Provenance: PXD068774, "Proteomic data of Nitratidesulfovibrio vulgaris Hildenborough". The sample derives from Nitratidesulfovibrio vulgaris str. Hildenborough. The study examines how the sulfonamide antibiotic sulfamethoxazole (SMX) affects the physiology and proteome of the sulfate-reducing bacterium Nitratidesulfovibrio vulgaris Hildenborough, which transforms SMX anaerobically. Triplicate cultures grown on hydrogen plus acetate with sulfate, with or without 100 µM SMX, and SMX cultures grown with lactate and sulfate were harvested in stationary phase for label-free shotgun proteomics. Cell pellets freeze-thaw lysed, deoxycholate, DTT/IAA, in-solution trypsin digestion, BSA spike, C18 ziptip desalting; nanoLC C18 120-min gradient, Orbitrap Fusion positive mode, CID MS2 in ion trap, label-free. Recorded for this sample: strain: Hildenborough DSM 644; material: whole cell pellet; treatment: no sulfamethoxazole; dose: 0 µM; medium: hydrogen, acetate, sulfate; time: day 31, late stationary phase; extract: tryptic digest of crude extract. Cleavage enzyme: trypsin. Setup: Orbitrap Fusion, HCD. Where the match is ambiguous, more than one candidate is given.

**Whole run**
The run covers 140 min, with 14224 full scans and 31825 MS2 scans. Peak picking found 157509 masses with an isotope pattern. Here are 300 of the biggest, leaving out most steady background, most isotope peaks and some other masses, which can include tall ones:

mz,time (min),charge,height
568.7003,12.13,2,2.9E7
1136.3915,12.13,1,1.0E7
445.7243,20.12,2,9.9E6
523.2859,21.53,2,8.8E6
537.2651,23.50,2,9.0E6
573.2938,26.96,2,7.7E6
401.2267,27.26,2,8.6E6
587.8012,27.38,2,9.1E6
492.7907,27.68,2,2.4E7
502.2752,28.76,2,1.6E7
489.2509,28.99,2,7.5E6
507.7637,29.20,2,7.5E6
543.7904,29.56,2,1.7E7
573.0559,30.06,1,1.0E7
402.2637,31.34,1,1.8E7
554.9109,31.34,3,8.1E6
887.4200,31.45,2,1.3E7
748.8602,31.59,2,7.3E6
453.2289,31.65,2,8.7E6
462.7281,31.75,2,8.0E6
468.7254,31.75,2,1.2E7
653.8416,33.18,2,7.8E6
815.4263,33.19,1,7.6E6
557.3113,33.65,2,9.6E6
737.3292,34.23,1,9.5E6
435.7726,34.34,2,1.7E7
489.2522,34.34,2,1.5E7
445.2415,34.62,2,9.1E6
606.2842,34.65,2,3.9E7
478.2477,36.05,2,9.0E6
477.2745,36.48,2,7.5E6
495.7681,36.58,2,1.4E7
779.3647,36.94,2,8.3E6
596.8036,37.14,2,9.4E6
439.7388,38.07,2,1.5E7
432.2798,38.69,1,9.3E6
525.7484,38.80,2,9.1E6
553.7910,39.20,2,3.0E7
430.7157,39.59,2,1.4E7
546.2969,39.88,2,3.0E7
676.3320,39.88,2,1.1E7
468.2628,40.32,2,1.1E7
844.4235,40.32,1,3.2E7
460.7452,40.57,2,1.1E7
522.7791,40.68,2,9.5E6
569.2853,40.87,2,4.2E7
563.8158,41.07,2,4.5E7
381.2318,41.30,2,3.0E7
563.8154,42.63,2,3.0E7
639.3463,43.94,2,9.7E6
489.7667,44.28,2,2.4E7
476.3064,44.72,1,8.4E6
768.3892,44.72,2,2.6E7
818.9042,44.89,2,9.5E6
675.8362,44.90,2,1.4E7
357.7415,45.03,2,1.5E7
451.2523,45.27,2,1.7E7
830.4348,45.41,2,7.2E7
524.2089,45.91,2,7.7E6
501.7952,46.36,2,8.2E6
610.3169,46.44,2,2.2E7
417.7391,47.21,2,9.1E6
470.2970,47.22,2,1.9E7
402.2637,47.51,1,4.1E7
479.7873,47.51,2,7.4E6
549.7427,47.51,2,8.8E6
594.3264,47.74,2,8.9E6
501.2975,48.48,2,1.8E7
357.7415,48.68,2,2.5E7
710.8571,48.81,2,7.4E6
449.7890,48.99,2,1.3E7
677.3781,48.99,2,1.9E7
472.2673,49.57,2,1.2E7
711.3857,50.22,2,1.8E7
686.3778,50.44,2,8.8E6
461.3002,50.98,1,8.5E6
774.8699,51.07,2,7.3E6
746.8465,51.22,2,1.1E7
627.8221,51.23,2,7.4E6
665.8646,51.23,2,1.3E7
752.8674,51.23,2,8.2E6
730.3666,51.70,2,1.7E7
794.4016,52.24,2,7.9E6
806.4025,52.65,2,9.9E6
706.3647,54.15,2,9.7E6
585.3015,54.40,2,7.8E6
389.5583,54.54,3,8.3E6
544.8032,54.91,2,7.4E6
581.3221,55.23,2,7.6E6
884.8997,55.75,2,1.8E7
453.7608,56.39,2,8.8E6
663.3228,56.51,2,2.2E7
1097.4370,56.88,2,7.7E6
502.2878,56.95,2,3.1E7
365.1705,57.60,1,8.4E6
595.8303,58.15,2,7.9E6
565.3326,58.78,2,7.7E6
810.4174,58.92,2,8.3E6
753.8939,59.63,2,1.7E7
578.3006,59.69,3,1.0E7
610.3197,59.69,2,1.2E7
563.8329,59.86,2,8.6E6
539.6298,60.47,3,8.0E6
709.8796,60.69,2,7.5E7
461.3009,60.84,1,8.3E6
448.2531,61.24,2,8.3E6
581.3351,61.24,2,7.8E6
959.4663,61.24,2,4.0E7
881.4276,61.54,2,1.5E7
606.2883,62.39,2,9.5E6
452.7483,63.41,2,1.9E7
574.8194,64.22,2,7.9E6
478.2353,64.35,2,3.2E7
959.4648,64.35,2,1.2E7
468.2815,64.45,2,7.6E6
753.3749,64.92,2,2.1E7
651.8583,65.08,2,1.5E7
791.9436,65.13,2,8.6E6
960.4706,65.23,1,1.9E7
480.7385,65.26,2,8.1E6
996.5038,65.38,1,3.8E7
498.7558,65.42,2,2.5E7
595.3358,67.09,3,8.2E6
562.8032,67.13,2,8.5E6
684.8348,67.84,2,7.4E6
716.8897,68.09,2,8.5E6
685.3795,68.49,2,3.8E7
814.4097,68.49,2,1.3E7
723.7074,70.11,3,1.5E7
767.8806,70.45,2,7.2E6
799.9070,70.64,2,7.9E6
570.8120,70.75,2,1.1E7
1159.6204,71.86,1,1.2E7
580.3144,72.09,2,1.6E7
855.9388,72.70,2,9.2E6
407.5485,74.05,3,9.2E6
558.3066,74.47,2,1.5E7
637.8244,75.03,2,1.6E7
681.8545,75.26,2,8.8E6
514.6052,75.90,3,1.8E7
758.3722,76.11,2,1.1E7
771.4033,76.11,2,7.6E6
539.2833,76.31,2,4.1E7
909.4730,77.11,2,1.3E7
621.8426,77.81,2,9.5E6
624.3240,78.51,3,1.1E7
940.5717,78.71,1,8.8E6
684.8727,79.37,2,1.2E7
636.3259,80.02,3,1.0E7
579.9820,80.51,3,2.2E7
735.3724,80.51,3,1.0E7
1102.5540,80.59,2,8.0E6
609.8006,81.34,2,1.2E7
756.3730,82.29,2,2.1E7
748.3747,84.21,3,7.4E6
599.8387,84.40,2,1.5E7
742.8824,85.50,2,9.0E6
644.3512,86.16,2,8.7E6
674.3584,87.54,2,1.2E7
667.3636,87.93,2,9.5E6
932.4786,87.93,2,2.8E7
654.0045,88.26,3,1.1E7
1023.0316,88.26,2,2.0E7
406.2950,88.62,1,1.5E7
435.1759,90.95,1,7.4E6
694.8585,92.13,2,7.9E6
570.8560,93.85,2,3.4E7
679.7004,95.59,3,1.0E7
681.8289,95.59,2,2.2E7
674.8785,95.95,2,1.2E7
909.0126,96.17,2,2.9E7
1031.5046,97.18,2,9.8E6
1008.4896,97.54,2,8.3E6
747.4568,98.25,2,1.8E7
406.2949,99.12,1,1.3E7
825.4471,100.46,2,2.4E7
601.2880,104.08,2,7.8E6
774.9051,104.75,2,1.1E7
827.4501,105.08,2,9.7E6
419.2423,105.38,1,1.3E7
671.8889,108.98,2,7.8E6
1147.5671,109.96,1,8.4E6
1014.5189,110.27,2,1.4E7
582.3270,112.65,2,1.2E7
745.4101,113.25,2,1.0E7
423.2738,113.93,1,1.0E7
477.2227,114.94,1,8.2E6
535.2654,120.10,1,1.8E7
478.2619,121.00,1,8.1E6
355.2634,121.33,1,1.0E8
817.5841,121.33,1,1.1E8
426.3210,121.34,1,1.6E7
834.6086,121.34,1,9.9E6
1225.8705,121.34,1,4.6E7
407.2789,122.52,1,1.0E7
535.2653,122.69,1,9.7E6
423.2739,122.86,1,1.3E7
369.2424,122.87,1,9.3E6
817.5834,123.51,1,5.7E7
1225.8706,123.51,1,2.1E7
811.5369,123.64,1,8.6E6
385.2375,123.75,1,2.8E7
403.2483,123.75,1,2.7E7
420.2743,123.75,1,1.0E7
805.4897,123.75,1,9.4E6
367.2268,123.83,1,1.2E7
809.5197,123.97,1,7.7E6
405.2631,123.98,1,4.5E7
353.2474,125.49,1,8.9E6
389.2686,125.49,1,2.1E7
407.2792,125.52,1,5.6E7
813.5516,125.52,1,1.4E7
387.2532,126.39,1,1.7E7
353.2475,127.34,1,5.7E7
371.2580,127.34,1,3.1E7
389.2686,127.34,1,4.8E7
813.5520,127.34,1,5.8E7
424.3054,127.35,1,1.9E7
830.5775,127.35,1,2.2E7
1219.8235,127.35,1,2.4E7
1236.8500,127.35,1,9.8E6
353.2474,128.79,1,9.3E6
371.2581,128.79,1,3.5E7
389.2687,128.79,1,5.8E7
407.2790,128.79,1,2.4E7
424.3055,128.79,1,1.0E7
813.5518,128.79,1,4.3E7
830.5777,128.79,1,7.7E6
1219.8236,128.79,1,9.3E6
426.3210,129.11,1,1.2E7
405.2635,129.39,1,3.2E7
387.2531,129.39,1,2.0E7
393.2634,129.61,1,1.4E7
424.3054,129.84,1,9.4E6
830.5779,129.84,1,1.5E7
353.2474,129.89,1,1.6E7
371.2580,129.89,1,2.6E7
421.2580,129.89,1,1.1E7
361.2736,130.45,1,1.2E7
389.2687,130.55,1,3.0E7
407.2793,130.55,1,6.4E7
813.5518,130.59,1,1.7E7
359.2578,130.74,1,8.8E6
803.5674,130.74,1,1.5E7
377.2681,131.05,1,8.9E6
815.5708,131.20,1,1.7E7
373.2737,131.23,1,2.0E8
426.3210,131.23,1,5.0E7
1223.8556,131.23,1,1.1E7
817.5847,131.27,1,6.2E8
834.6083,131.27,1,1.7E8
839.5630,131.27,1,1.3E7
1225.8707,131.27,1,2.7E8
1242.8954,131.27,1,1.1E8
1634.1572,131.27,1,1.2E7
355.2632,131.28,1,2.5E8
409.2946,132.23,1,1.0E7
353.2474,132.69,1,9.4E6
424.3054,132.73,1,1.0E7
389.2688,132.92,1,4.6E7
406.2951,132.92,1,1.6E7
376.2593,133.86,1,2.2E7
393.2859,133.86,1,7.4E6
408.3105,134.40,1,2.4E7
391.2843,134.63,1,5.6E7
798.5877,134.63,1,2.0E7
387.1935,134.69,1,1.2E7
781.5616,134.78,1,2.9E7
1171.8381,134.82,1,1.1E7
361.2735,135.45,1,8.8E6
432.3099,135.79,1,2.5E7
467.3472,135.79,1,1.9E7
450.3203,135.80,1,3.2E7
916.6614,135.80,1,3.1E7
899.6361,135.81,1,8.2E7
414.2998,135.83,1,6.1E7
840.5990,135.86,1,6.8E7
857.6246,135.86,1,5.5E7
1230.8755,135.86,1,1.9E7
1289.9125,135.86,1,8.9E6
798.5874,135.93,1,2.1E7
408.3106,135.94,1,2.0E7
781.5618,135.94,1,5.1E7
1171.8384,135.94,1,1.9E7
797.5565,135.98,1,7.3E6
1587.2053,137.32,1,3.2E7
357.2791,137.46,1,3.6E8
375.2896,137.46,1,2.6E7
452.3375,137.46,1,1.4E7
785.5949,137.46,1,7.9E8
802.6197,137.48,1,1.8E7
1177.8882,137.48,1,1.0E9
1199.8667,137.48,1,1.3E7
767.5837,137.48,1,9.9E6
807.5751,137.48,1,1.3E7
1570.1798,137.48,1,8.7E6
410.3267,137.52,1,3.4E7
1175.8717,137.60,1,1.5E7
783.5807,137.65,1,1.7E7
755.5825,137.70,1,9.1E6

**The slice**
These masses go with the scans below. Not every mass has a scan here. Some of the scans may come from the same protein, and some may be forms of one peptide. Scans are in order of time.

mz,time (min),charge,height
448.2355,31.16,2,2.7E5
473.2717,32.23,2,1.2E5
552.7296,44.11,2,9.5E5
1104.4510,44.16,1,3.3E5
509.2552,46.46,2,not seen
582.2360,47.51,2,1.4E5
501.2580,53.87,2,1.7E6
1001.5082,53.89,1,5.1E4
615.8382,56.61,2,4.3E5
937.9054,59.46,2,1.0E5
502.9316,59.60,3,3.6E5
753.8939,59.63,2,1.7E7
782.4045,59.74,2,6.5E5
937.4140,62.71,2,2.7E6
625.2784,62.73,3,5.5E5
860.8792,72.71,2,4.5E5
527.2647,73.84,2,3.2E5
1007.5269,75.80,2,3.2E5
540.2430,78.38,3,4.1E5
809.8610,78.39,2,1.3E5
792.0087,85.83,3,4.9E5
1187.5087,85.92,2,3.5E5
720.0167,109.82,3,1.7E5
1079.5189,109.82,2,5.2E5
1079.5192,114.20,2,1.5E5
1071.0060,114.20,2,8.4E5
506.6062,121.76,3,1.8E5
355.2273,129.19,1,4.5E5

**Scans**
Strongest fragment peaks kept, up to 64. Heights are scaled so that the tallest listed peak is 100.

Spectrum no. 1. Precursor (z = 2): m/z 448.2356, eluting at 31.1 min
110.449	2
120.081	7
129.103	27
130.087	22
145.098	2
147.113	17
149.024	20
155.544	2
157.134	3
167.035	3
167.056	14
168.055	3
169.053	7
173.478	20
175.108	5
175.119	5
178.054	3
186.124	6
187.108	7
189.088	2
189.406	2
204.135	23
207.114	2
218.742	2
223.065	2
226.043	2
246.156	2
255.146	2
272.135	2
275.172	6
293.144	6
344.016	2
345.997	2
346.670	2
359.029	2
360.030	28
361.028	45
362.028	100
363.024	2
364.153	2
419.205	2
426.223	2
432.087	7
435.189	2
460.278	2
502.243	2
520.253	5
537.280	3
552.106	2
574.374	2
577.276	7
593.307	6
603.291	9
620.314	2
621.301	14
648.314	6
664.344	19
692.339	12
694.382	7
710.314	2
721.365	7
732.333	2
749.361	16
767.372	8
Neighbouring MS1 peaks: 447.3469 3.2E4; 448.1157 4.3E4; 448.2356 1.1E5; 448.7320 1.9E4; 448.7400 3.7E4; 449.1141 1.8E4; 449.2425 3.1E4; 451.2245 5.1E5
Likeliest peptide: RDFTTAGK
Chance of being right: 99%
Source protein: Reductase, iron-sulfur binding subunit, putative (DVU_1289, Q72CJ4)
Fragment assignments: 129.10 y1-H2O | 204.14 y2 | 130.09 y1-NH3 | 664.34 a6 | 147.11 y1 | 749.36 b7 | 621.30 b5 | 692.34 b6 | 603.29 b5-H2O | 120.08 immonium F | 721.37 a7 | 187.11 y2-NH3 | 186.12 y2-H2O | 593.31 a5 | 275.17 y3 | 520.25 b4 | 364.15 internal DFT | 346.67 b6++ | 732.33 b7-NH3 | 502.24 b4-H2O | 419.21 b3 | 272.14 b2

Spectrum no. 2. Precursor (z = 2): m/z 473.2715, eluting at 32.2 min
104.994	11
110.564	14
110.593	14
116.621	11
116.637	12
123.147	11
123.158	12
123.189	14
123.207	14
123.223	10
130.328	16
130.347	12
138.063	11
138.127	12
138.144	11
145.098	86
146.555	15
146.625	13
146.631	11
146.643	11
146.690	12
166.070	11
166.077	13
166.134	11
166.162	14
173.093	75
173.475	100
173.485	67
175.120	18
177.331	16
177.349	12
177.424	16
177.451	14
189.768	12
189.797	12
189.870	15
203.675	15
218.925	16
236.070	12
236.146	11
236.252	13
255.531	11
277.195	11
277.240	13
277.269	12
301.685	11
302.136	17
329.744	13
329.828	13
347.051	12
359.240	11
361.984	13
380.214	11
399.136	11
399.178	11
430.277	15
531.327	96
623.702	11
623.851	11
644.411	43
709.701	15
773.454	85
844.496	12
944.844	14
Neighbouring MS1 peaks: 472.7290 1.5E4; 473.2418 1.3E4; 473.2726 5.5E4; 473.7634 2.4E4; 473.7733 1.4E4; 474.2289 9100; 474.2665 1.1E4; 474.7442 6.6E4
Likeliest peptide: TAEITAIAR
Chance of being right: 99%
Source protein: Reductase, iron-sulfur binding subunit, putative (DVU_1289, Q72CJ4)
Fragment assignments: 531.33 y5 | 145.10 a2 | 773.45 y7 | 173.09 b2 | 644.41 y6 | 175.12 y1 | 302.14 b3 | 430.28 y4 | 844.50 y8 | 359.24 y3

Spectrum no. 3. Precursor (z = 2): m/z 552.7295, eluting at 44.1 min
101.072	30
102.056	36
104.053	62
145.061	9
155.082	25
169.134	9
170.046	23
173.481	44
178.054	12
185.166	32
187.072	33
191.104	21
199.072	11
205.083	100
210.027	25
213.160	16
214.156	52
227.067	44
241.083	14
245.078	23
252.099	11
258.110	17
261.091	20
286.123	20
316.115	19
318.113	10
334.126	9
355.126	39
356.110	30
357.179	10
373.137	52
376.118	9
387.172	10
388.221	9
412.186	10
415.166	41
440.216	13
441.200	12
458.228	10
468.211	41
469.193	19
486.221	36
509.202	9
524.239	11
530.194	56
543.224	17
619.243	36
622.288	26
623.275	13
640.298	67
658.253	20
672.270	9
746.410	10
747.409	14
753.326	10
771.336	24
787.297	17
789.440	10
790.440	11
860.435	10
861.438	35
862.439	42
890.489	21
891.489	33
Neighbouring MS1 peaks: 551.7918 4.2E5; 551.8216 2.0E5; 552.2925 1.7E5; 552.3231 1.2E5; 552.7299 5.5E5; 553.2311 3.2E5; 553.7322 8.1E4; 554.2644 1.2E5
Likeliest peptide: QEDLPGMEDA
Chance of being right: 99%
Source protein: Reductase, iron-sulfur binding subunit, putative (DVU_1289, Q72CJ4)
Fragment assignments: 205.08 y2 | 640.30 b6 | 104.05 immonium M | 530.19 internal PGMED | 373.14 b3 | 227.07 internal ED-H2O | 468.21 b4-H2O | 415.17 internal PGME | 355.13 b3-H2O | 486.22 b4 | 619.24 y6 | 102.06 immonium E | 187.07 y2-H2O | 356.11 b3-NH3 | 101.07 a1 | 622.29 b6-H2O | 155.08 internal PG | 771.34 b7 | 245.08 internal ED | 261.09 internal ME | 286.12 internal PGM | 316.12 y3-H2O | 469.19 b4-NH3 | 258.11 b2 | 241.08 b2-NH3 | 623.28 b6-NH3 | 458.23 a4 | 318.11 internal GME | 753.33 b7-H2O | 376.12 internal MED | 334.13 y3

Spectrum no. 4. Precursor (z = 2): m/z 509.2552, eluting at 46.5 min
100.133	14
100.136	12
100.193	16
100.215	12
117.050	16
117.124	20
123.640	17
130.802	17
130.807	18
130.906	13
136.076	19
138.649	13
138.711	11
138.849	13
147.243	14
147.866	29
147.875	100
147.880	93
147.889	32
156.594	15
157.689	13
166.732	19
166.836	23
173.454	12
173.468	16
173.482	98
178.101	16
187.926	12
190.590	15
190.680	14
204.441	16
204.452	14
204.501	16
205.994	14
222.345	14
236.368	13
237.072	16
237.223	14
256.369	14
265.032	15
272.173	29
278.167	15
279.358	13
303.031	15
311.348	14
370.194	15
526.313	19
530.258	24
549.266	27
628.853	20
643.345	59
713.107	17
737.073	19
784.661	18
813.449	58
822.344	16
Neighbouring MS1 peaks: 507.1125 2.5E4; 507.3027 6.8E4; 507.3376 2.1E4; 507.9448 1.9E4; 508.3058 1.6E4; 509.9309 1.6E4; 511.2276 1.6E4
Likeliest peptide: GM[+15.9949]GLLEEPR
Chance of being right: 90%
Source protein: Reductase, iron-sulfur binding subunit, putative (DVU_1289, Q72CJ4)
Fragment assignments: 643.35 y5 | 813.45 y7 | 272.17 y2 | 530.26 y4

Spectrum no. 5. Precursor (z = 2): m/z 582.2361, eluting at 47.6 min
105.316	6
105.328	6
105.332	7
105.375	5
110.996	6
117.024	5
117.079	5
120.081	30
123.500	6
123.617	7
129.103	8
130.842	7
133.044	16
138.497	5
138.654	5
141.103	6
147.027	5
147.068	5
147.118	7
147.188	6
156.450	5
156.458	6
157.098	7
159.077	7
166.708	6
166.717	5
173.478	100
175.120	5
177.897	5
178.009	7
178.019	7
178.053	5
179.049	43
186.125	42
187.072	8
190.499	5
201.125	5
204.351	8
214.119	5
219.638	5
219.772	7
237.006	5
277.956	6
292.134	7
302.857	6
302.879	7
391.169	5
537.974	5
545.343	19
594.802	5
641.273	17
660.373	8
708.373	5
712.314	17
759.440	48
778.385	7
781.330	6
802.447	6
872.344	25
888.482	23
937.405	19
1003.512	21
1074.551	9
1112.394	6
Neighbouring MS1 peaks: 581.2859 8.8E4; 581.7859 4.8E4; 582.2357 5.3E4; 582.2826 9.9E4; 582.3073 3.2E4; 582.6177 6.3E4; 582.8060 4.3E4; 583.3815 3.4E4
Likeliest peptide: HGVDTMAC[+57.0215]IC[+57.0215]
Chance of being right: 75%
Other contenders: another sequence or form, probability 25%
Source protein: Reductase, iron-sulfur binding subunit, putative (DVU_1289, Q72CJ4), if the peptide is right
Fragment assignments: 179.05 y1 | 872.34 b8 | 712.31 b7 | 641.27 b6 | 133.04 immonium C(cam) | 292.13 y2

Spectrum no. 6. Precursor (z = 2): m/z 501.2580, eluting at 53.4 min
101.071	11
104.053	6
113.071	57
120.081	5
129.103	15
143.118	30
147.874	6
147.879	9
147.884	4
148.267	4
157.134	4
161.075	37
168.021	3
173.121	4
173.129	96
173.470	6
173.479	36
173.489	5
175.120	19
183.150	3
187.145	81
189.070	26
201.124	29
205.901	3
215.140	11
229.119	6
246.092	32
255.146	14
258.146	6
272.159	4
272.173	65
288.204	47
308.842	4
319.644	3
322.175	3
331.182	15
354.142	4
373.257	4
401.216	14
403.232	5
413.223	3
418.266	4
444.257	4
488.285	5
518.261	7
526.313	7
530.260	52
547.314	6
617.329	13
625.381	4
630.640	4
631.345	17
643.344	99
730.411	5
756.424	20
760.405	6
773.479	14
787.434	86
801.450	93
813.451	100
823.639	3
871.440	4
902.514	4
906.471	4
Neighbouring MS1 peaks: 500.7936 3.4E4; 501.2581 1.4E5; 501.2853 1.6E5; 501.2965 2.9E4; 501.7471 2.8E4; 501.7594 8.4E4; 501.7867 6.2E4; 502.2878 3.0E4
Against scan 4, this peptide measures about 15.99 Da lighter. Recurring here: scan 4's y2, y4, y5 and y7.
Likeliest peptide: GMGLLEEPR
Chance of being right: 99%
Source protein: Reductase, iron-sulfur binding subunit, putative (DVU_1289, Q72CJ4)
Fragment assignments: 813.45 y7 | 643.34 y5 | 272.17 y2 | 530.26 y4 | 161.08 a2 | 246.09 b3 | 189.07 b2 | 756.42 y6 | 175.12 y1 | 401.22 y3 | 255.15 y2-NH3 | 104.05 immonium M | 322.18 y5++
Probably co-isolated: TVGLIDDIR (2+), giving 201.12 b2 | 258.15 b3 | 288.20 y2 | 403.23 y3 | 518.26 y4 | 631.35 y5 | 801.45 y7

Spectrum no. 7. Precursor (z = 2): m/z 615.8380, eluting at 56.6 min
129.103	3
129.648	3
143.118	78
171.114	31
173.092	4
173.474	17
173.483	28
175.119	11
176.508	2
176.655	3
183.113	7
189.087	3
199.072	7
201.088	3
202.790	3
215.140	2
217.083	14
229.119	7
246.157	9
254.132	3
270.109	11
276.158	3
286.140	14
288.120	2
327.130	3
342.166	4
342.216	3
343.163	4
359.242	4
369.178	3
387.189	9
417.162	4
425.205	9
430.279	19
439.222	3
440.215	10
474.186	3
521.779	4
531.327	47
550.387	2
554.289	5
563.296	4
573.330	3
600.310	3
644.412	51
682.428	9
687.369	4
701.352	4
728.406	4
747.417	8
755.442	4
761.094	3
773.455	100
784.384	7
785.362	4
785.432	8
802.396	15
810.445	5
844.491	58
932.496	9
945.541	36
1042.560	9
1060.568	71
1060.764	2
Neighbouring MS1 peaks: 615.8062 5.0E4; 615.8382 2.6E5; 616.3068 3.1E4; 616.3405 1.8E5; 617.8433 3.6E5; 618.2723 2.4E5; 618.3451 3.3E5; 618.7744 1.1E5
Compared with scan 2, the neutral mass is about 285.13 Da heavier. Recurring here: scan 2's y1, y3, y4, y5, y6, y7 and y8.
Likeliest peptide: GIDTAEITAIAR
Chance of being right: 99%
Source protein: Reductase, iron-sulfur binding subunit, putative (DVU_1289, Q72CJ4)
Fragment assignments: 773.46 y7 | 143.12 a2 | 1060.57 y10 | 844.49 y8 | 644.41 y6 | 531.33 y5 | 945.54 y9 | 171.11 b2 | 430.28 y4 | 217.08 internal DT | 286.14 b3 | 175.12 y1 | 270.11 internal DTA-H2O | 440.22 b5-H2O | 387.19 b4 | 1042.56 y10-H2O | 246.16 y2 | 229.12 internal ID | 199.07 internal DT-H2O | 173.09 internal TA | 359.24 y3 | 417.16 internal DTAE | 755.44 y7-H2O | 521.78 y10-H2O++ | 369.18 b4-H2O | 201.09 internal AE | 189.09 internal DT-CO | 342.22 y3-NH3 | 215.14 internal IT | 288.12 internal DTA

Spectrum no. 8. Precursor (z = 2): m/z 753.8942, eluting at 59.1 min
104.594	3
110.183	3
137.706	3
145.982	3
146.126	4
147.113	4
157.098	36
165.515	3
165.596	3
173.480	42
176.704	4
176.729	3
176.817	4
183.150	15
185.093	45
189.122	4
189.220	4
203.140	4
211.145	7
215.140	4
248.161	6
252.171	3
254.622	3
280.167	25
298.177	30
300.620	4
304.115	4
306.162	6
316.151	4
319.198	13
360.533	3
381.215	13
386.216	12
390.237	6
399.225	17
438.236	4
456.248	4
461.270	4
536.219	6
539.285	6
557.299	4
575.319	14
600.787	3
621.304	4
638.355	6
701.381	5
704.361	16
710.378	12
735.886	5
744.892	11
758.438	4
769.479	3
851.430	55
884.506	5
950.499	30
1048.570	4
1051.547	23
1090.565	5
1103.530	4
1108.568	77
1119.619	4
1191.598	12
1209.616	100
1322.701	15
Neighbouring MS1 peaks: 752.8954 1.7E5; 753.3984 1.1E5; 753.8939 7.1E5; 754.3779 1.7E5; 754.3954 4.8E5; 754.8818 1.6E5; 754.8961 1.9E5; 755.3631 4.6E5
Likeliest peptide: SPITGTVFENAAATK
Chance of being right: 99%
Source protein: Reductase, iron-sulfur binding subunit, putative (DVU_1289, Q72CJ4)
Fragment assignments: 1209.62 y12 | 1108.57 y11 | 851.43 y8 | 185.09 b2 | 157.10 a2 | 298.18 b3 | 950.50 y9 | 280.17 b3-H2O | 1051.55 y10 | 399.23 b4 | 704.36 y7 | 1322.70 y13 | 183.15 internal PI-CO | 575.32 y6 | 319.20 y3 | 381.22 b4-H2O | 1191.60 y12-H2O | 710.38 y14++ | 744.89 prec-H2O++ | 211.15 internal PI | 390.24 y4 | 638.36 b7-H2O | 248.16 y2 | 539.29 b6-H2O | 701.38 y14-H2O++ | 1090.57 y11-H2O | 215.14 internal IT | 461.27 y5 | 456.25 b5 | 147.11 y1 | 438.24 b5-H2O | 557.30 b6

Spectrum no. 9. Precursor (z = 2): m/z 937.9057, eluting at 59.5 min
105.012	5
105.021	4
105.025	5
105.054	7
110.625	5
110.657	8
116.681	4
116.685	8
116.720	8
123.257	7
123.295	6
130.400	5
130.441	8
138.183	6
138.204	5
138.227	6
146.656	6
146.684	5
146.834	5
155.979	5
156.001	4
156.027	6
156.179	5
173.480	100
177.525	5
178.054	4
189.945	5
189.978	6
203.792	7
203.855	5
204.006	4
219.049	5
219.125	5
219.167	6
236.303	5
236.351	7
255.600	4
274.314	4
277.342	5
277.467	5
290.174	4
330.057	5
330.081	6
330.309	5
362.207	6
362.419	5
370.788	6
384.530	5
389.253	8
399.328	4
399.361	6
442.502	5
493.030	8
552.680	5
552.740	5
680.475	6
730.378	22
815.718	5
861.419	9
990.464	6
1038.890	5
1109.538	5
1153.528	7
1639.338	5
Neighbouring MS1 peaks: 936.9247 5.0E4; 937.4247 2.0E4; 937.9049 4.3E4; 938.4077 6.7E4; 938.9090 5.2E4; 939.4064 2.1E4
Likeliest peptide: SVC[+57.0215]NNFYEMPEN[+0.9840]TIR
Chance of being right: 85%
Other contenders: another sequence or form, probability 15%
Source protein: Reductase, iron-sulfur binding subunit, putative (DVU_1289, Q72CJ4)
Fragment assignments: 730.38 y6 | 861.42 y7 | 389.25 y3 | 1153.53 y9 | 990.46 y8

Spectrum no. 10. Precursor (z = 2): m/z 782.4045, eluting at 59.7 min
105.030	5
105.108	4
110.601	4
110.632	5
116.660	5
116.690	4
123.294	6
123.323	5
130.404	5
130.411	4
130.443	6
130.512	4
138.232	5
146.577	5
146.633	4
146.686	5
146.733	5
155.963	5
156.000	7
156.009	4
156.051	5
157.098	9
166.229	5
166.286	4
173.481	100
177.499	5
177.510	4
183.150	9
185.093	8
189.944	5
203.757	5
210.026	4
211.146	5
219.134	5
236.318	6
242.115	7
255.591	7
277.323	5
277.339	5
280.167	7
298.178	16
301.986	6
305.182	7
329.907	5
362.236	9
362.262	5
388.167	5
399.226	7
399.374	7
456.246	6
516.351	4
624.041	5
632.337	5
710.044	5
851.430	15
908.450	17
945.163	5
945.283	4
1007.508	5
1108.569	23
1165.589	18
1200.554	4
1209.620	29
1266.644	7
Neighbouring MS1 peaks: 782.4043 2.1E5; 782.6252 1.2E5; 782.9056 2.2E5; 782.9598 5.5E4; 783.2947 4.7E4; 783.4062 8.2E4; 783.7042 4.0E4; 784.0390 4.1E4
Likeliest peptide: unidentified

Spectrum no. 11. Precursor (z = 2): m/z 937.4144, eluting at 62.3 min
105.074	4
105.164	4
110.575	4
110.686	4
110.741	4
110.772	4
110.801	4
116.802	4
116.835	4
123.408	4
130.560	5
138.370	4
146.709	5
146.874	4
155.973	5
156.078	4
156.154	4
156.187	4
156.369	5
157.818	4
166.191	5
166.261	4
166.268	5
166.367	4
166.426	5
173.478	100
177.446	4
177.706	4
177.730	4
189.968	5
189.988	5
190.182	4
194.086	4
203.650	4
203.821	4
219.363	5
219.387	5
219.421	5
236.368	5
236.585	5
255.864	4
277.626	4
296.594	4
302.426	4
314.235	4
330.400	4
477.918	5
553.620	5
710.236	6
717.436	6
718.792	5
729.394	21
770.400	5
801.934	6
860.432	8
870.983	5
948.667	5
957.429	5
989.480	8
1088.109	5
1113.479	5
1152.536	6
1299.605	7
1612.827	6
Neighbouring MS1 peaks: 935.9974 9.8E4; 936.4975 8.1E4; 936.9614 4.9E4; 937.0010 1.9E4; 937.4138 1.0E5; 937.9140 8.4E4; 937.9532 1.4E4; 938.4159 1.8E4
Compared with scan 9, this peptide measures about 0.98 Da lighter. Moved by the same mass: that scan's y6 to 729.39, y7 to 860.43, y8 to 989.48, y9 to 1152.54.
Likeliest peptide: SVC[+57.0215]NNFYEMPENTIR
Chance of being right: 90%
Source protein: Reductase, iron-sulfur binding subunit, putative (DVU_1289, Q72CJ4)
Fragment assignments: 729.39 y6 | 989.48 y8 | 860.43 y7 | 1299.61 y10 | 1152.54 y9

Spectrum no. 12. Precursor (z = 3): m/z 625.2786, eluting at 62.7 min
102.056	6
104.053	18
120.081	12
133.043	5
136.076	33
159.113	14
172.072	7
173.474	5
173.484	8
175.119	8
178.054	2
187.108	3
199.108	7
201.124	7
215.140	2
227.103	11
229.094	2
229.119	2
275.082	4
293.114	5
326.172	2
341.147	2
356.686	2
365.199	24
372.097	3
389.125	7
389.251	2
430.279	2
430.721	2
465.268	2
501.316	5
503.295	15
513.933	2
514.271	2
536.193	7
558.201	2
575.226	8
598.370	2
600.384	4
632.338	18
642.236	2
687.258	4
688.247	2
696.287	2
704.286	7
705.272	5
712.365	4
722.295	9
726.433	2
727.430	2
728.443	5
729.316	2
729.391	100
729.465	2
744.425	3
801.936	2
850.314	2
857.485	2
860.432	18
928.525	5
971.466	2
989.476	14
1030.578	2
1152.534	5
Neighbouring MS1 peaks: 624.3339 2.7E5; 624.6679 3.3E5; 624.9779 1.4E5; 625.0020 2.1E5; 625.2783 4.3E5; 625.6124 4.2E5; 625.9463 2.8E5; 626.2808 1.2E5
Same neutral mass as scan 11, at another charge and at about the same time. The peaks in common include scan 11's y6, y7, y8 and y9.
Likeliest peptide: SVC[+57.0215]NNFYEMPENTIR
Chance of being right: 99%
Source protein: Reductase, iron-sulfur binding subunit, putative (DVU_1289, Q72CJ4)
Fragment assignments: 729.39 y6 | 136.08 immonium Y | 365.20 y6++ | 104.05 immonium M | 860.43 y7 | 632.34 y5 | 503.30 y4 | 989.48 y8 | 159.11 a2 | 120.08 immonium F | 227.10 internal PE | 722.30 b6 | 175.12 y1 | 575.23 b5 | 704.29 b6-H2O | 536.19 internal C[+57.0215]NNF | 199.11 internal PE-CO | 389.13 internal C[+57.0215]NN | 102.06 immonium E | 293.11 internal YE | 1152.53 y9 | 705.27 b6-NH3 | 133.04 immonium C(cam) | 275.08 internal C[+57.0215]N | 712.37 y6-NH3 | 187.11 b2 | 430.72 y7++ | 389.25 y3 | 215.14 internal TI | 341.15 internal PEN | 229.09 internal NN | 356.69 y6-NH3++ | 558.20 b5-NH3 | 971.47 y8-H2O

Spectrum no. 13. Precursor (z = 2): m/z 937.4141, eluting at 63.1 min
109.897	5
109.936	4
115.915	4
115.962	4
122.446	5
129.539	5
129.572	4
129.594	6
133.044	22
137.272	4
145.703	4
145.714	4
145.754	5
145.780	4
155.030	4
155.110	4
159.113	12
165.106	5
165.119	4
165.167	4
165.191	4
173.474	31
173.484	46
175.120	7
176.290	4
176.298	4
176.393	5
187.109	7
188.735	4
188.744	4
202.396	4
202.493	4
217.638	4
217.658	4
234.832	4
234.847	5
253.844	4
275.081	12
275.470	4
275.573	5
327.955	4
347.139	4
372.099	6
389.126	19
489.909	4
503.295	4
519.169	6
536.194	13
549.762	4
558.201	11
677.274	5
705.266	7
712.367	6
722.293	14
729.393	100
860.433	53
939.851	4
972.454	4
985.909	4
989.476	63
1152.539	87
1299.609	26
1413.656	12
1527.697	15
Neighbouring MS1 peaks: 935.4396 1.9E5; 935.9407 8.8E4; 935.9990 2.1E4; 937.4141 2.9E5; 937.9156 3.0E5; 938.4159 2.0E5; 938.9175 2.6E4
The same neutral mass as scan 12, in a different charge state and at about the same time. Shared peaks include that scan's b2, b6, y1, y4, y6, y7, y8 and y9.
Likeliest peptide: SVC[+57.0215]NNFYEMPENTIR
Chance of being right: 99%
Source protein: Reductase, iron-sulfur binding subunit, putative (DVU_1289, Q72CJ4)
Fragment assignments: 729.39 y6 | 1152.54 y9 | 989.48 y8 | 860.43 y7 | 1299.61 y10 | 133.04 immonium C(cam) | 389.13 internal C[+57.0215]NN | 1527.70 y12 | 722.29 b6 | 536.19 internal C[+57.0215]NNF | 1413.66 y11 | 275.08 internal C[+57.0215]N | 159.11 a2 | 558.20 b5-NH3 | 175.12 y1 | 187.11 b2 | 705.27 b6-NH3 | 712.37 y6-NH3 | 347.14 b3 | 972.45 y8-NH3 | 503.30 y4

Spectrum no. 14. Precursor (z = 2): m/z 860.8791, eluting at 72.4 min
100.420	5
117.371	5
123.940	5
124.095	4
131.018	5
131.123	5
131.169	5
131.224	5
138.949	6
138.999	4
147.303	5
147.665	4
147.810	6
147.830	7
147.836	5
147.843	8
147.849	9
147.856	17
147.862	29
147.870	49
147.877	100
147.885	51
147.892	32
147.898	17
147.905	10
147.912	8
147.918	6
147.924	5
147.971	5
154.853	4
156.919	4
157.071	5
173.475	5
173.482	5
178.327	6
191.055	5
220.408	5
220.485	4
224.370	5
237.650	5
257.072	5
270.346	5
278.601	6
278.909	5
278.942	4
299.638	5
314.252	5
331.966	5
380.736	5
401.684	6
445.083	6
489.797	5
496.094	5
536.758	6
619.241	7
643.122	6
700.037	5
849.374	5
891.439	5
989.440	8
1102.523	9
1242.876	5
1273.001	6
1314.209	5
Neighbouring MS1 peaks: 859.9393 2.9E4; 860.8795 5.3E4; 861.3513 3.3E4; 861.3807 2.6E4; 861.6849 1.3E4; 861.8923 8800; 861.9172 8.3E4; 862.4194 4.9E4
Compared with scan 3, this peptide measures about 616.30 Da heavier. Recurring here: scan 3's y6. Shifted by that mass: that scan's b3 to 989.44 (b8 here), b4 to 1102.52 (b9 here).
Likeliest peptide: TMDLRQEDLPGMEDA
Chance of being right: 60%
Other contenders: another sequence or form, probability 40%
Source protein: Reductase, iron-sulfur binding subunit, putative (DVU_1289, Q72CJ4), if the peptide is right
Fragment assignments: 1102.52 b9 | 989.44 b8 | 619.24 y6

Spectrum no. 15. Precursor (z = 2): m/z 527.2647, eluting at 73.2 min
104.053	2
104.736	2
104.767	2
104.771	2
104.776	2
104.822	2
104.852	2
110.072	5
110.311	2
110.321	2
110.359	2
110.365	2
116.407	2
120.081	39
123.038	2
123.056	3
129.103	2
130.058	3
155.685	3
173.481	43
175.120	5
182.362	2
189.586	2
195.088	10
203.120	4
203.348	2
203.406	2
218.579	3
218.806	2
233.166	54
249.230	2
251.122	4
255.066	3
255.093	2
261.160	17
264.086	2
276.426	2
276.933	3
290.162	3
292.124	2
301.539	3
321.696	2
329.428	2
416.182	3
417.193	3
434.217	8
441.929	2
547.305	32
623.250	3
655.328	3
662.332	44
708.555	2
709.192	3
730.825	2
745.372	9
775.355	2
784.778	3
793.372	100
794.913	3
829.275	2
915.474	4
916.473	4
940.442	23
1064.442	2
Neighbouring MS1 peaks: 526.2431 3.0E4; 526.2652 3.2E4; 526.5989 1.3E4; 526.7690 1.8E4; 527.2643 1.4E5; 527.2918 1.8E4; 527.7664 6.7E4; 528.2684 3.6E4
Likeliest peptide: LFMDIC[+57.0215]VR
Chance of being right: 99%
Source protein: Reductase, iron-sulfur binding subunit, putative (DVU_1289, Q72CJ4)
Fragment assignments: 793.37 y6 | 233.17 a2 | 662.33 y5 | 120.08 immonium F | 547.31 y4 | 940.44 y7 | 261.16 b2 | 434.22 y3 | 175.12 y1 | 417.19 y3-NH3 | 775.36 y6-H2O | 104.05 immonium M

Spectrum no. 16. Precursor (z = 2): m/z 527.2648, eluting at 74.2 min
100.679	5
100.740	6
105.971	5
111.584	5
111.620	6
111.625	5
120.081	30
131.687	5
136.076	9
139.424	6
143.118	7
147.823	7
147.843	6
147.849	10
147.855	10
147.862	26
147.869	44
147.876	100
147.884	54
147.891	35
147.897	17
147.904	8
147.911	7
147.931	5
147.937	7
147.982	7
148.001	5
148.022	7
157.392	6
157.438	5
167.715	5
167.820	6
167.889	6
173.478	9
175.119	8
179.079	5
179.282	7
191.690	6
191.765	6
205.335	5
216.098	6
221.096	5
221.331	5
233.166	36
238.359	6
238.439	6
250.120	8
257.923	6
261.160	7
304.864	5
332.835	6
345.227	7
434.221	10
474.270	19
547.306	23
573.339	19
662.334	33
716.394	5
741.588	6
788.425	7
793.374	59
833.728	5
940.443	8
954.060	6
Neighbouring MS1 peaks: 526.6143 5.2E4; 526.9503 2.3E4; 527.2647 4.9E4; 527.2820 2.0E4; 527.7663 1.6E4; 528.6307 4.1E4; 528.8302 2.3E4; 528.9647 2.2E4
Same precursor as scan 15. The peaks in common include that scan's b2, y1, y3, y4, y5, y6 and y7.
Likeliest peptide: LFMDIC[+57.0215]VR
Chance of being right: 99%
Source protein: Reductase, iron-sulfur binding subunit, putative (DVU_1289, Q72CJ4)
Fragment assignments: 793.37 y6 | 233.17 a2 | 662.33 y5 | 120.08 immonium F | 547.31 y4 | 434.22 y3 | 940.44 y7 | 175.12 y1 | 261.16 b2
Probably co-isolated: NYNTALISQVEGIR (3+), giving 345.23 y3 | 474.27 y4 | 573.34 y5 | 788.43 y7

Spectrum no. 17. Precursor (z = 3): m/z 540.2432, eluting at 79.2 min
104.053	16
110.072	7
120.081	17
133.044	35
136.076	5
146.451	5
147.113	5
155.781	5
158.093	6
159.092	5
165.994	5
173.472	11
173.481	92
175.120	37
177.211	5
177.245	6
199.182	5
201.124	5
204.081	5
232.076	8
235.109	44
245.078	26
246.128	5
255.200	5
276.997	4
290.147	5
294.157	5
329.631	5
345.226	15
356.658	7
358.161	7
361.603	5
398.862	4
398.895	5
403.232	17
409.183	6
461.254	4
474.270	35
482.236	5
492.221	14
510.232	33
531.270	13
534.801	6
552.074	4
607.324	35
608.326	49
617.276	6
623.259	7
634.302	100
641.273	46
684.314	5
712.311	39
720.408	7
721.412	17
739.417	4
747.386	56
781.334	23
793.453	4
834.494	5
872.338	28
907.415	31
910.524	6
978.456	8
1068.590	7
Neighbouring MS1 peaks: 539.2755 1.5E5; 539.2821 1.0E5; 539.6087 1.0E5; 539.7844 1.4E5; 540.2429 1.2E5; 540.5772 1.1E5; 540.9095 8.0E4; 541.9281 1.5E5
Likeliest peptide: HGVDTMAC[+57.0215]IC[+57.0215]AIDR
Chance of being right: 99%
Source protein: Reductase, iron-sulfur binding subunit, putative (DVU_1289, Q72CJ4)
Fragment assignments: 634.30 y5 | 747.39 y6 | 641.27 b6 | 712.31 b7 | 175.12 y1 | 133.04 immonium C(cam) | 474.27 y4 | 510.23 b5 | 907.42 y7 | 872.34 b8 | 403.23 y3 | 104.05 immonium M | 492.22 b5-H2O | 978.46 y8 | 232.08 internal AC[+57.0215] | 110.07 immonium H | 623.26 b6-H2O | 356.66 b7++ | 617.28 y5-NH3 | 158.09 y1-NH3 | 409.18 b4 | 294.16 b3 | 204.08 internal AC[+57.0215]-CO | 482.24 a5 | 290.15 y2 | 684.31 a7
Probably co-isolated: EDLIFDLGR (2+), giving 245.08 b2 | 345.23 y3 | 358.16 b3 | 607.32 y5 | 720.41 y6

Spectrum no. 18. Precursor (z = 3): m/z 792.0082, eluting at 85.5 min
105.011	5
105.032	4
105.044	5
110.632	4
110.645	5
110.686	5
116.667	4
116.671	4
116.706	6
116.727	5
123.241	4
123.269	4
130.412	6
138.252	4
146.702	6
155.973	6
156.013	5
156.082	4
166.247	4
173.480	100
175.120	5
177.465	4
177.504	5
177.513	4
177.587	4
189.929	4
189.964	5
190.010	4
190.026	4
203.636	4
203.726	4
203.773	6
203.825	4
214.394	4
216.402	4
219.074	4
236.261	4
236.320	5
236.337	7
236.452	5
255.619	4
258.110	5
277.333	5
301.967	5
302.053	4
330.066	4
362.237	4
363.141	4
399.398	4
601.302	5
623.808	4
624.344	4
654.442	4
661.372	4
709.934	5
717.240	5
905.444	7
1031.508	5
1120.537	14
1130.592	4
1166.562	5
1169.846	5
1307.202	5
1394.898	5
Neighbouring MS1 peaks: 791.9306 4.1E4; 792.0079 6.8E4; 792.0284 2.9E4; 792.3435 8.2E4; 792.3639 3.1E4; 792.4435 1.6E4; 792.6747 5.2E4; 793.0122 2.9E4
Likeliest peptide: EQTFC[+57.0215]C[+57.0215]GGGSGLNTDEIMELR
Chance of being right: 90%
Source protein: Reductase, iron-sulfur binding subunit, putative (DVU_1289, Q72CJ4)
Fragment assignments: 1120.54 y9 | 905.44 y7 | 258.11 b2 | 175.12 y1 | 661.37 y5

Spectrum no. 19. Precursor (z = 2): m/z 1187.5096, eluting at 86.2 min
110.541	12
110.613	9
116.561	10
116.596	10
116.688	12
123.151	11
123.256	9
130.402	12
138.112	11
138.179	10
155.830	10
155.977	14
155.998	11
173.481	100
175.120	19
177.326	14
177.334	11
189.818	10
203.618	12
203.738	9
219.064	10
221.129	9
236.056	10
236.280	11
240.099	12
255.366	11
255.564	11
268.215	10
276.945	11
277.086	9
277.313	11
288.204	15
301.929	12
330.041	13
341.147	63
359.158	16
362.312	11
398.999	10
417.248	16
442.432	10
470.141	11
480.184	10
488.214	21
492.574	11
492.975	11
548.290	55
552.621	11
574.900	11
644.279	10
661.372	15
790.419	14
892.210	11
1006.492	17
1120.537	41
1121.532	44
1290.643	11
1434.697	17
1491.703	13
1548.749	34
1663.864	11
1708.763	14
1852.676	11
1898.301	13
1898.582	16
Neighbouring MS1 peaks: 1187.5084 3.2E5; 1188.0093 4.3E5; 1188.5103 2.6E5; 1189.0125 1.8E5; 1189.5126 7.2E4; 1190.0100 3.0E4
Same neutral mass as scan 18, in a different charge state. The peaks in common include that scan's y1, y5 and y9.
Likeliest peptide: EQTFC[+57.0215]C[+57.0215]GGGSGLNTDEIMELR
Chance of being right: 99%
Source protein: Reductase, iron-sulfur binding subunit, putative (DVU_1289, Q72CJ4)
Fragment assignments: 341.15 b3-H2O | 548.29 y4 | 1121.53 y9 isotope | 1120.54 y9 | 1548.75 y15 | 488.21 b4-H2O | 175.12 y1 | 1006.49 y8 | 1434.70 y13 | 359.16 b3 | 417.25 y3 | 288.20 y2 | 661.37 y5 | 1708.76 y16 | 790.42 y6 | 240.10 b2-H2O | 1290.64 y11

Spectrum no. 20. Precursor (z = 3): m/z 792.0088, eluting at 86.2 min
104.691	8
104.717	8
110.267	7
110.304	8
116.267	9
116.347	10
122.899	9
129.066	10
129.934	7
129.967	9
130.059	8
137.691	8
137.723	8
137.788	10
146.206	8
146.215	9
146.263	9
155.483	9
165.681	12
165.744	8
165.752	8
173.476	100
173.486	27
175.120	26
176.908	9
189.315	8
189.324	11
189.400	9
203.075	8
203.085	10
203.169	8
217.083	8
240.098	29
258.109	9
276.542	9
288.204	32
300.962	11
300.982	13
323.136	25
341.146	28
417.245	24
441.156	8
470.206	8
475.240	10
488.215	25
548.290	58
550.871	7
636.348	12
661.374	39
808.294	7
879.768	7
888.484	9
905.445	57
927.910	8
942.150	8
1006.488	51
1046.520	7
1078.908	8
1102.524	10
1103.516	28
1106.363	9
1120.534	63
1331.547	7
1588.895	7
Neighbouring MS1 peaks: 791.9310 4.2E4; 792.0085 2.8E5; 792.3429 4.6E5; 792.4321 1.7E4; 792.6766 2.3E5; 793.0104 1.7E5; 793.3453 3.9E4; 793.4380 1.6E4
The same neutral mass as scan 19, at another charge and at about the same time. Shared peaks include that scan's y1, y2, y3, y4, y5, y8 and y9.
Likeliest peptide: EQTFC[+57.0215]C[+57.0215]GGGSGLNTDEIMELR
Chance of being right: 90%
Source protein: Reductase, iron-sulfur binding subunit, putative (DVU_1289, Q72CJ4)
Fragment assignments: 1120.53 y9 | 548.29 y4 | 905.45 y7 | 1006.49 y8 | 661.37 y5 | 288.20 y2 | 240.10 b2-H2O | 1103.52 y9-NH3 | 341.15 b3-H2O | 175.12 y1 | 488.22 b4-H2O | 417.25 y3 | 1102.52 y9-H2O | 258.11 b2 | 217.08 internal TD

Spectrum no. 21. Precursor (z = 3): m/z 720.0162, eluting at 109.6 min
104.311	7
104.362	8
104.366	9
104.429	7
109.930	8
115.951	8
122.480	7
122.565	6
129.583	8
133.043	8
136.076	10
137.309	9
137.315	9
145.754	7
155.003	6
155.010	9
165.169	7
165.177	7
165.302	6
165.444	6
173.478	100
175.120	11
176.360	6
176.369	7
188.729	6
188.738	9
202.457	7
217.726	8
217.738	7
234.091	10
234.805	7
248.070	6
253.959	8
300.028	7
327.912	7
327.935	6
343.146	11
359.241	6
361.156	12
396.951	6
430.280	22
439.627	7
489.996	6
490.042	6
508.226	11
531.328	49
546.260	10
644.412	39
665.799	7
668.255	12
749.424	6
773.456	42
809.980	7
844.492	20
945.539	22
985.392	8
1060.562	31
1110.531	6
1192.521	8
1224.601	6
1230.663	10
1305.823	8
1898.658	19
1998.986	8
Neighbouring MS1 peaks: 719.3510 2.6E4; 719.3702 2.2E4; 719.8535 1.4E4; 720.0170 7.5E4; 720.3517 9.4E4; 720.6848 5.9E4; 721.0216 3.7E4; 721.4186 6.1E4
Against scan 7, this peptide measures about 927.37 Da heavier. The peaks in common include scan 7's y3, y4, y5, y6, y7, y8, y9 and y10.
Likeliest peptide: C[+57.0215]SLFC[+57.0215]PYGIDTAEITAIAR
Chance of being right: 99%
Source protein: Reductase, iron-sulfur binding subunit, putative (DVU_1289, Q72CJ4)
Fragment assignments: 531.33 y5 | 773.46 y7 | 644.41 y6 | 1060.56 y10 | 945.54 y9 | 430.28 y4 | 844.49 y8 | 361.16 b3 | 668.26 b5 | 175.12 y1 | 508.23 b4 | 343.15 b3-H2O | 1230.66 y12 | 546.26 internal PYGID | 136.08 immonium Y | 133.04 a1 | 985.39 b8 | 359.24 y3 | 248.07 b2

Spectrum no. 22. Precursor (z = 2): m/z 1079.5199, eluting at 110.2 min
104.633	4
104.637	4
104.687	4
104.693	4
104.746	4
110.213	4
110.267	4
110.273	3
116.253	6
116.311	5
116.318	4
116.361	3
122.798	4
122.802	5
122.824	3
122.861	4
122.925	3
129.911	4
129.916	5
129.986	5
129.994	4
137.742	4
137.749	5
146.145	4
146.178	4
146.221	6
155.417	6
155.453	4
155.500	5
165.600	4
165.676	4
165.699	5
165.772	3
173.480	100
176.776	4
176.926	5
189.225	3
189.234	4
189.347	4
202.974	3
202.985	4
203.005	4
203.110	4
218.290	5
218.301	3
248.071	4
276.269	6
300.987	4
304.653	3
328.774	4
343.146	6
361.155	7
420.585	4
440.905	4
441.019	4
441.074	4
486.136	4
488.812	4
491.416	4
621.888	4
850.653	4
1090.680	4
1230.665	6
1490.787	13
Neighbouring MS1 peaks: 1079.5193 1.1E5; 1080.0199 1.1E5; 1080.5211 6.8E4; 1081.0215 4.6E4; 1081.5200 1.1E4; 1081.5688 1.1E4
The same neutral mass as scan 21, in a different charge state. The peaks in common include that scan's b2, b3 and y12.
Likeliest peptide: C[+57.0215]SLFC[+57.0215]PYGIDTAEITAIAR
Chance of being right: 60%
Other contenders: another sequence or form, probability 40%
Source protein: Reductase, iron-sulfur binding subunit, putative (DVU_1289, Q72CJ4), if the peptide is right
Fragment assignments: 1490.79 y14 | 361.16 b3 | 343.15 b3-H2O | 1230.67 y12 | 248.07 b2

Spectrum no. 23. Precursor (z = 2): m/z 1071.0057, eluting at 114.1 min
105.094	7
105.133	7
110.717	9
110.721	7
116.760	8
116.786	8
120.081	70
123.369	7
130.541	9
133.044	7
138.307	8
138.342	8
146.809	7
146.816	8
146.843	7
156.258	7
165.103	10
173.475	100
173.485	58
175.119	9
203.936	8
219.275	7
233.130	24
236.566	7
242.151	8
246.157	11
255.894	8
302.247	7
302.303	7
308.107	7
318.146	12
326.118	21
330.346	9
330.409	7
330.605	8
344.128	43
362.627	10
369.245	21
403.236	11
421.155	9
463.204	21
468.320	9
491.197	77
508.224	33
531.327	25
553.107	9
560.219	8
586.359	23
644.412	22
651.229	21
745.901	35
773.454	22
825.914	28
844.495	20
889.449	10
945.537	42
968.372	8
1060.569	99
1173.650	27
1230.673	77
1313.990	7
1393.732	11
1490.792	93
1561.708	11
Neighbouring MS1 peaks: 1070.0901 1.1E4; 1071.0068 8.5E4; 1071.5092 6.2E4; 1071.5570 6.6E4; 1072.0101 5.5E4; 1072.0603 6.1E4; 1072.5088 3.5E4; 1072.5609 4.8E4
Compared with scan 21, the neutral mass is about 17.03 Da lighter. The peaks in common include that scan's y1, y5, y6, y7, y8, y9, y10 and y12. Moved by the same mass: scan 21's b3 to 344.13, b4 to 491.20, b5 to 651.23, b8 to 968.37.
Likeliest peptide: C[+39.9949]SLFC[+57.0215]PYGIDTAEITAIAR
Chance of being right: 70%
Other contenders: another sequence or form, probability 30%
Source protein: Reductase, iron-sulfur binding subunit, putative (DVU_1289, Q72CJ4), if the peptide is right
Fragment assignments: 1060.57 y10 | 1490.79 y14 | 1230.67 y12 | 491.20 b4 | 120.08 immonium F | 344.13 b3 | 945.54 y9 | 745.90 y14++ | 508.22 internal SLFC[+57.0215] | 825.91 y15++ | 1173.65 y11 | 531.33 y5 | 644.41 y6 | 773.45 y7 | 326.12 b3-H2O | 463.20 a4 | 651.23 b5 | 844.50 y8 | 318.15 internal PYG | 1393.73 y13 | 246.16 y2 | 421.16 internal C[+57.0215]PY | 175.12 y1 | 968.37 b8 | 308.11 internal FC[+57.0215] | 133.04 immonium C(cam)

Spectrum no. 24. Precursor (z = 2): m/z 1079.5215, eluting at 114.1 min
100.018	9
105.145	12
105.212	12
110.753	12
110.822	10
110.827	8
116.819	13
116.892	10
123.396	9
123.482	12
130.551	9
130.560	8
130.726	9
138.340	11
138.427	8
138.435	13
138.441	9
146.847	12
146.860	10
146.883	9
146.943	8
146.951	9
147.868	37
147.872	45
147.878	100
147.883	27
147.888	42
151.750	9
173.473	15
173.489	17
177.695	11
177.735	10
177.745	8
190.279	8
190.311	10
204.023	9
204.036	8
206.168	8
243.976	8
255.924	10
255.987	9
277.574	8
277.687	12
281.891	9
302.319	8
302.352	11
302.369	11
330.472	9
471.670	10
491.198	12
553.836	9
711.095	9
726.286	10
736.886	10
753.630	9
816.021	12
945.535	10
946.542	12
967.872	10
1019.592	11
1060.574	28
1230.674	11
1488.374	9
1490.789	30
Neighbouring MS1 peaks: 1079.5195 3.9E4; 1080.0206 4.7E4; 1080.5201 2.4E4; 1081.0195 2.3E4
The same neutral mass as scan 21, at another charge, but 4 min later. The peaks in common include scan 21's y9, y10 and y12.
Likeliest peptide: C[+57.0215]SLFC[+57.0215]PYGIDTAEITAIAR
Chance of being right: 60%
Other contenders: another sequence or form, probability 40%
Source protein: Reductase, iron-sulfur binding subunit, putative (DVU_1289, Q72CJ4), if the peptide is right
Fragment assignments: 1490.79 y14 | 1060.57 y10 | 1230.67 y12 | 736.89 y14-H2O++ | 945.54 y9

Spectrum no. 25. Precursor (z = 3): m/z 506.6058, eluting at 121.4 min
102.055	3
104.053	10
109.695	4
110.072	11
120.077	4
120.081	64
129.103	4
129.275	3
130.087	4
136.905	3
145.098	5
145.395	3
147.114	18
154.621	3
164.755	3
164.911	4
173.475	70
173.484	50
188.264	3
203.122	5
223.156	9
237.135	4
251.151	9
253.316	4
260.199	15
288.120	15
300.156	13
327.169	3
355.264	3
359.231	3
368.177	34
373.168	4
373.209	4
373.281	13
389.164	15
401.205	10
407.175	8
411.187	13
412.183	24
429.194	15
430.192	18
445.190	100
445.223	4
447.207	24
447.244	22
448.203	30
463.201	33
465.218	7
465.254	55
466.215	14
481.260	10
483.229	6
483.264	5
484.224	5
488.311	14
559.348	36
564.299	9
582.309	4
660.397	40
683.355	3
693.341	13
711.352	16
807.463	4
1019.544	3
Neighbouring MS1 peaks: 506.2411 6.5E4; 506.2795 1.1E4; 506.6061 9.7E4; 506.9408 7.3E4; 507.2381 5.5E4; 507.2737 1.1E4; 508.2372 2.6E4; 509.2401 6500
Likeliest peptide: MVHITEFTADLIK
Chance of being right: 99%
Source protein: Reductase, iron-sulfur binding subunit, putative (DVU_1289, Q72CJ4)
Fragment assignments: 120.08 immonium F | 660.40 y6 | 559.35 y5 | 368.18 b3 | 147.11 y1 | 711.35 b6 | 260.20 y2 | 288.12 internal TAD | 488.31 y4 | 373.28 y3 | 300.16 internal ADL | 693.34 b6-H2O | 110.07 immonium H | 401.21 internal TADL | 104.05 immonium M | 481.26 b4 | 564.30 b5-H2O | 203.12 a2 | 129.10 y1-H2O | 807.46 y7 | 130.09 y1-NH3 | 582.31 b5 | 102.06 immonium E | 683.36 a6 | 1019.54 y9-H2O

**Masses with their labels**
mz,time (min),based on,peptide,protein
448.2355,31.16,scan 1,RDFTTAGK,"Reductase, iron-sulfur binding subunit, putative (Q72CJ4)"
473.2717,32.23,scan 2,TAEITAIAR,"Reductase, iron-sulfur binding subunit, putative (Q72CJ4)"
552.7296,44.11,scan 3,QEDLPGMEDA,"Reductase, iron-sulfur binding subunit, putative (Q72CJ4)"
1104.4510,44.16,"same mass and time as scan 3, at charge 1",QEDLPGMEDA,"Reductase, iron-sulfur binding subunit, putative (Q72CJ4)"
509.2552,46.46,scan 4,GM[+15.9949]GLLEEPR,"Reductase, iron-sulfur binding subunit, putative (Q72CJ4)"
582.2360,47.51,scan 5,HGVDTMAC[+57.0215]IC[+57.0215] (uncertain),"Reductase, iron-sulfur binding subunit, putative (Q72CJ4), if the peptide is right"
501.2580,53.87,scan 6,GMGLLEEPR,"Reductase, iron-sulfur binding subunit, putative (Q72CJ4)"
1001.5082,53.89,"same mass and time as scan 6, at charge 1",GMGLLEEPR,"Reductase, iron-sulfur binding subunit, putative (Q72CJ4)"
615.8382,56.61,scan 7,GIDTAEITAIAR,"Reductase, iron-sulfur binding subunit, putative (Q72CJ4)"
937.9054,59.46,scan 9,SVC[+57.0215]NNFYEMPEN[+0.9840]TIR,"Reductase, iron-sulfur binding subunit, putative (Q72CJ4)"
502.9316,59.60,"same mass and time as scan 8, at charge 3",SPITGTVFENAAATK,"Reductase, iron-sulfur binding subunit, putative (Q72CJ4)"
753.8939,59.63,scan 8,SPITGTVFENAAATK,"Reductase, iron-sulfur binding subunit, putative (Q72CJ4)"
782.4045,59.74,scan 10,no label,-
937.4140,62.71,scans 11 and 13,SVC[+57.0215]NNFYEMPENTIR,"Reductase, iron-sulfur binding subunit, putative (Q72CJ4)"
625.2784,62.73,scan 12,SVC[+57.0215]NNFYEMPENTIR,"Reductase, iron-sulfur binding subunit, putative (Q72CJ4)"
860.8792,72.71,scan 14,TMDLRQEDLPGMEDA (uncertain),"Reductase, iron-sulfur binding subunit, putative (Q72CJ4), if the peptide is right"
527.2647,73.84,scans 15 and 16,LFMDIC[+57.0215]VR,"Reductase, iron-sulfur binding subunit, putative (Q72CJ4)"
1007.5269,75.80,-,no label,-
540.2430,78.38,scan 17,HGVDTMAC[+57.0215]IC[+57.0215]AIDR,"Reductase, iron-sulfur binding subunit, putative (Q72CJ4)"
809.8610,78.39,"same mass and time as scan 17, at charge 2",HGVDTMAC[+57.0215]IC[+57.0215]AIDR,"Reductase, iron-sulfur binding subunit, putative (Q72CJ4)"
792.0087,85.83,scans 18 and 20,EQTFC[+57.0215]C[+57.0215]GGGSGLNTDEIMELR,"Reductase, iron-sulfur binding subunit, putative (Q72CJ4)"
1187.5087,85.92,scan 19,EQTFC[+57.0215]C[+57.0215]GGGSGLNTDEIMELR,"Reductase, iron-sulfur binding subunit, putative (Q72CJ4)"
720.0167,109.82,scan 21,C[+57.0215]SLFC[+57.0215]PYGIDTAEITAIAR,"Reductase, iron-sulfur binding subunit, putative (Q72CJ4)"
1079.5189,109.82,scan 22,C[+57.0215]SLFC[+57.0215]PYGIDTAEITAIAR (uncertain),"Reductase, iron-sulfur binding subunit, putative (Q72CJ4), if the peptide is right"
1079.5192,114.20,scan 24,C[+57.0215]SLFC[+57.0215]PYGIDTAEITAIAR (uncertain),"Reductase, iron-sulfur binding subunit, putative (Q72CJ4), if the peptide is right"
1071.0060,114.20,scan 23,C[+39.9949]SLFC[+57.0215]PYGIDTAEITAIAR (uncertain),"Reductase, iron-sulfur binding subunit, putative (Q72CJ4), if the peptide is right"
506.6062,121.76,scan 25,MVHITEFTADLIK,"Reductase, iron-sulfur binding subunit, putative (Q72CJ4)"
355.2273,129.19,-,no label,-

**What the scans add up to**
- Scans 1, 2, 3, 4, 6, 7, 8, 9, 11, 12, 13, 15, 16, 17, 18, 19, 20, 21 and 25: 12 peptides of Reductase, iron-sulfur binding subunit, putative (DVU_1289, Q72CJ4). These scans cover residues 87-94, 128-135, 167-185, 353-380, 407-415, 420-455, 473-486 and 527-536 of its 536 residues. Scans 5, 14, 22, 23 and 24 may belong here too.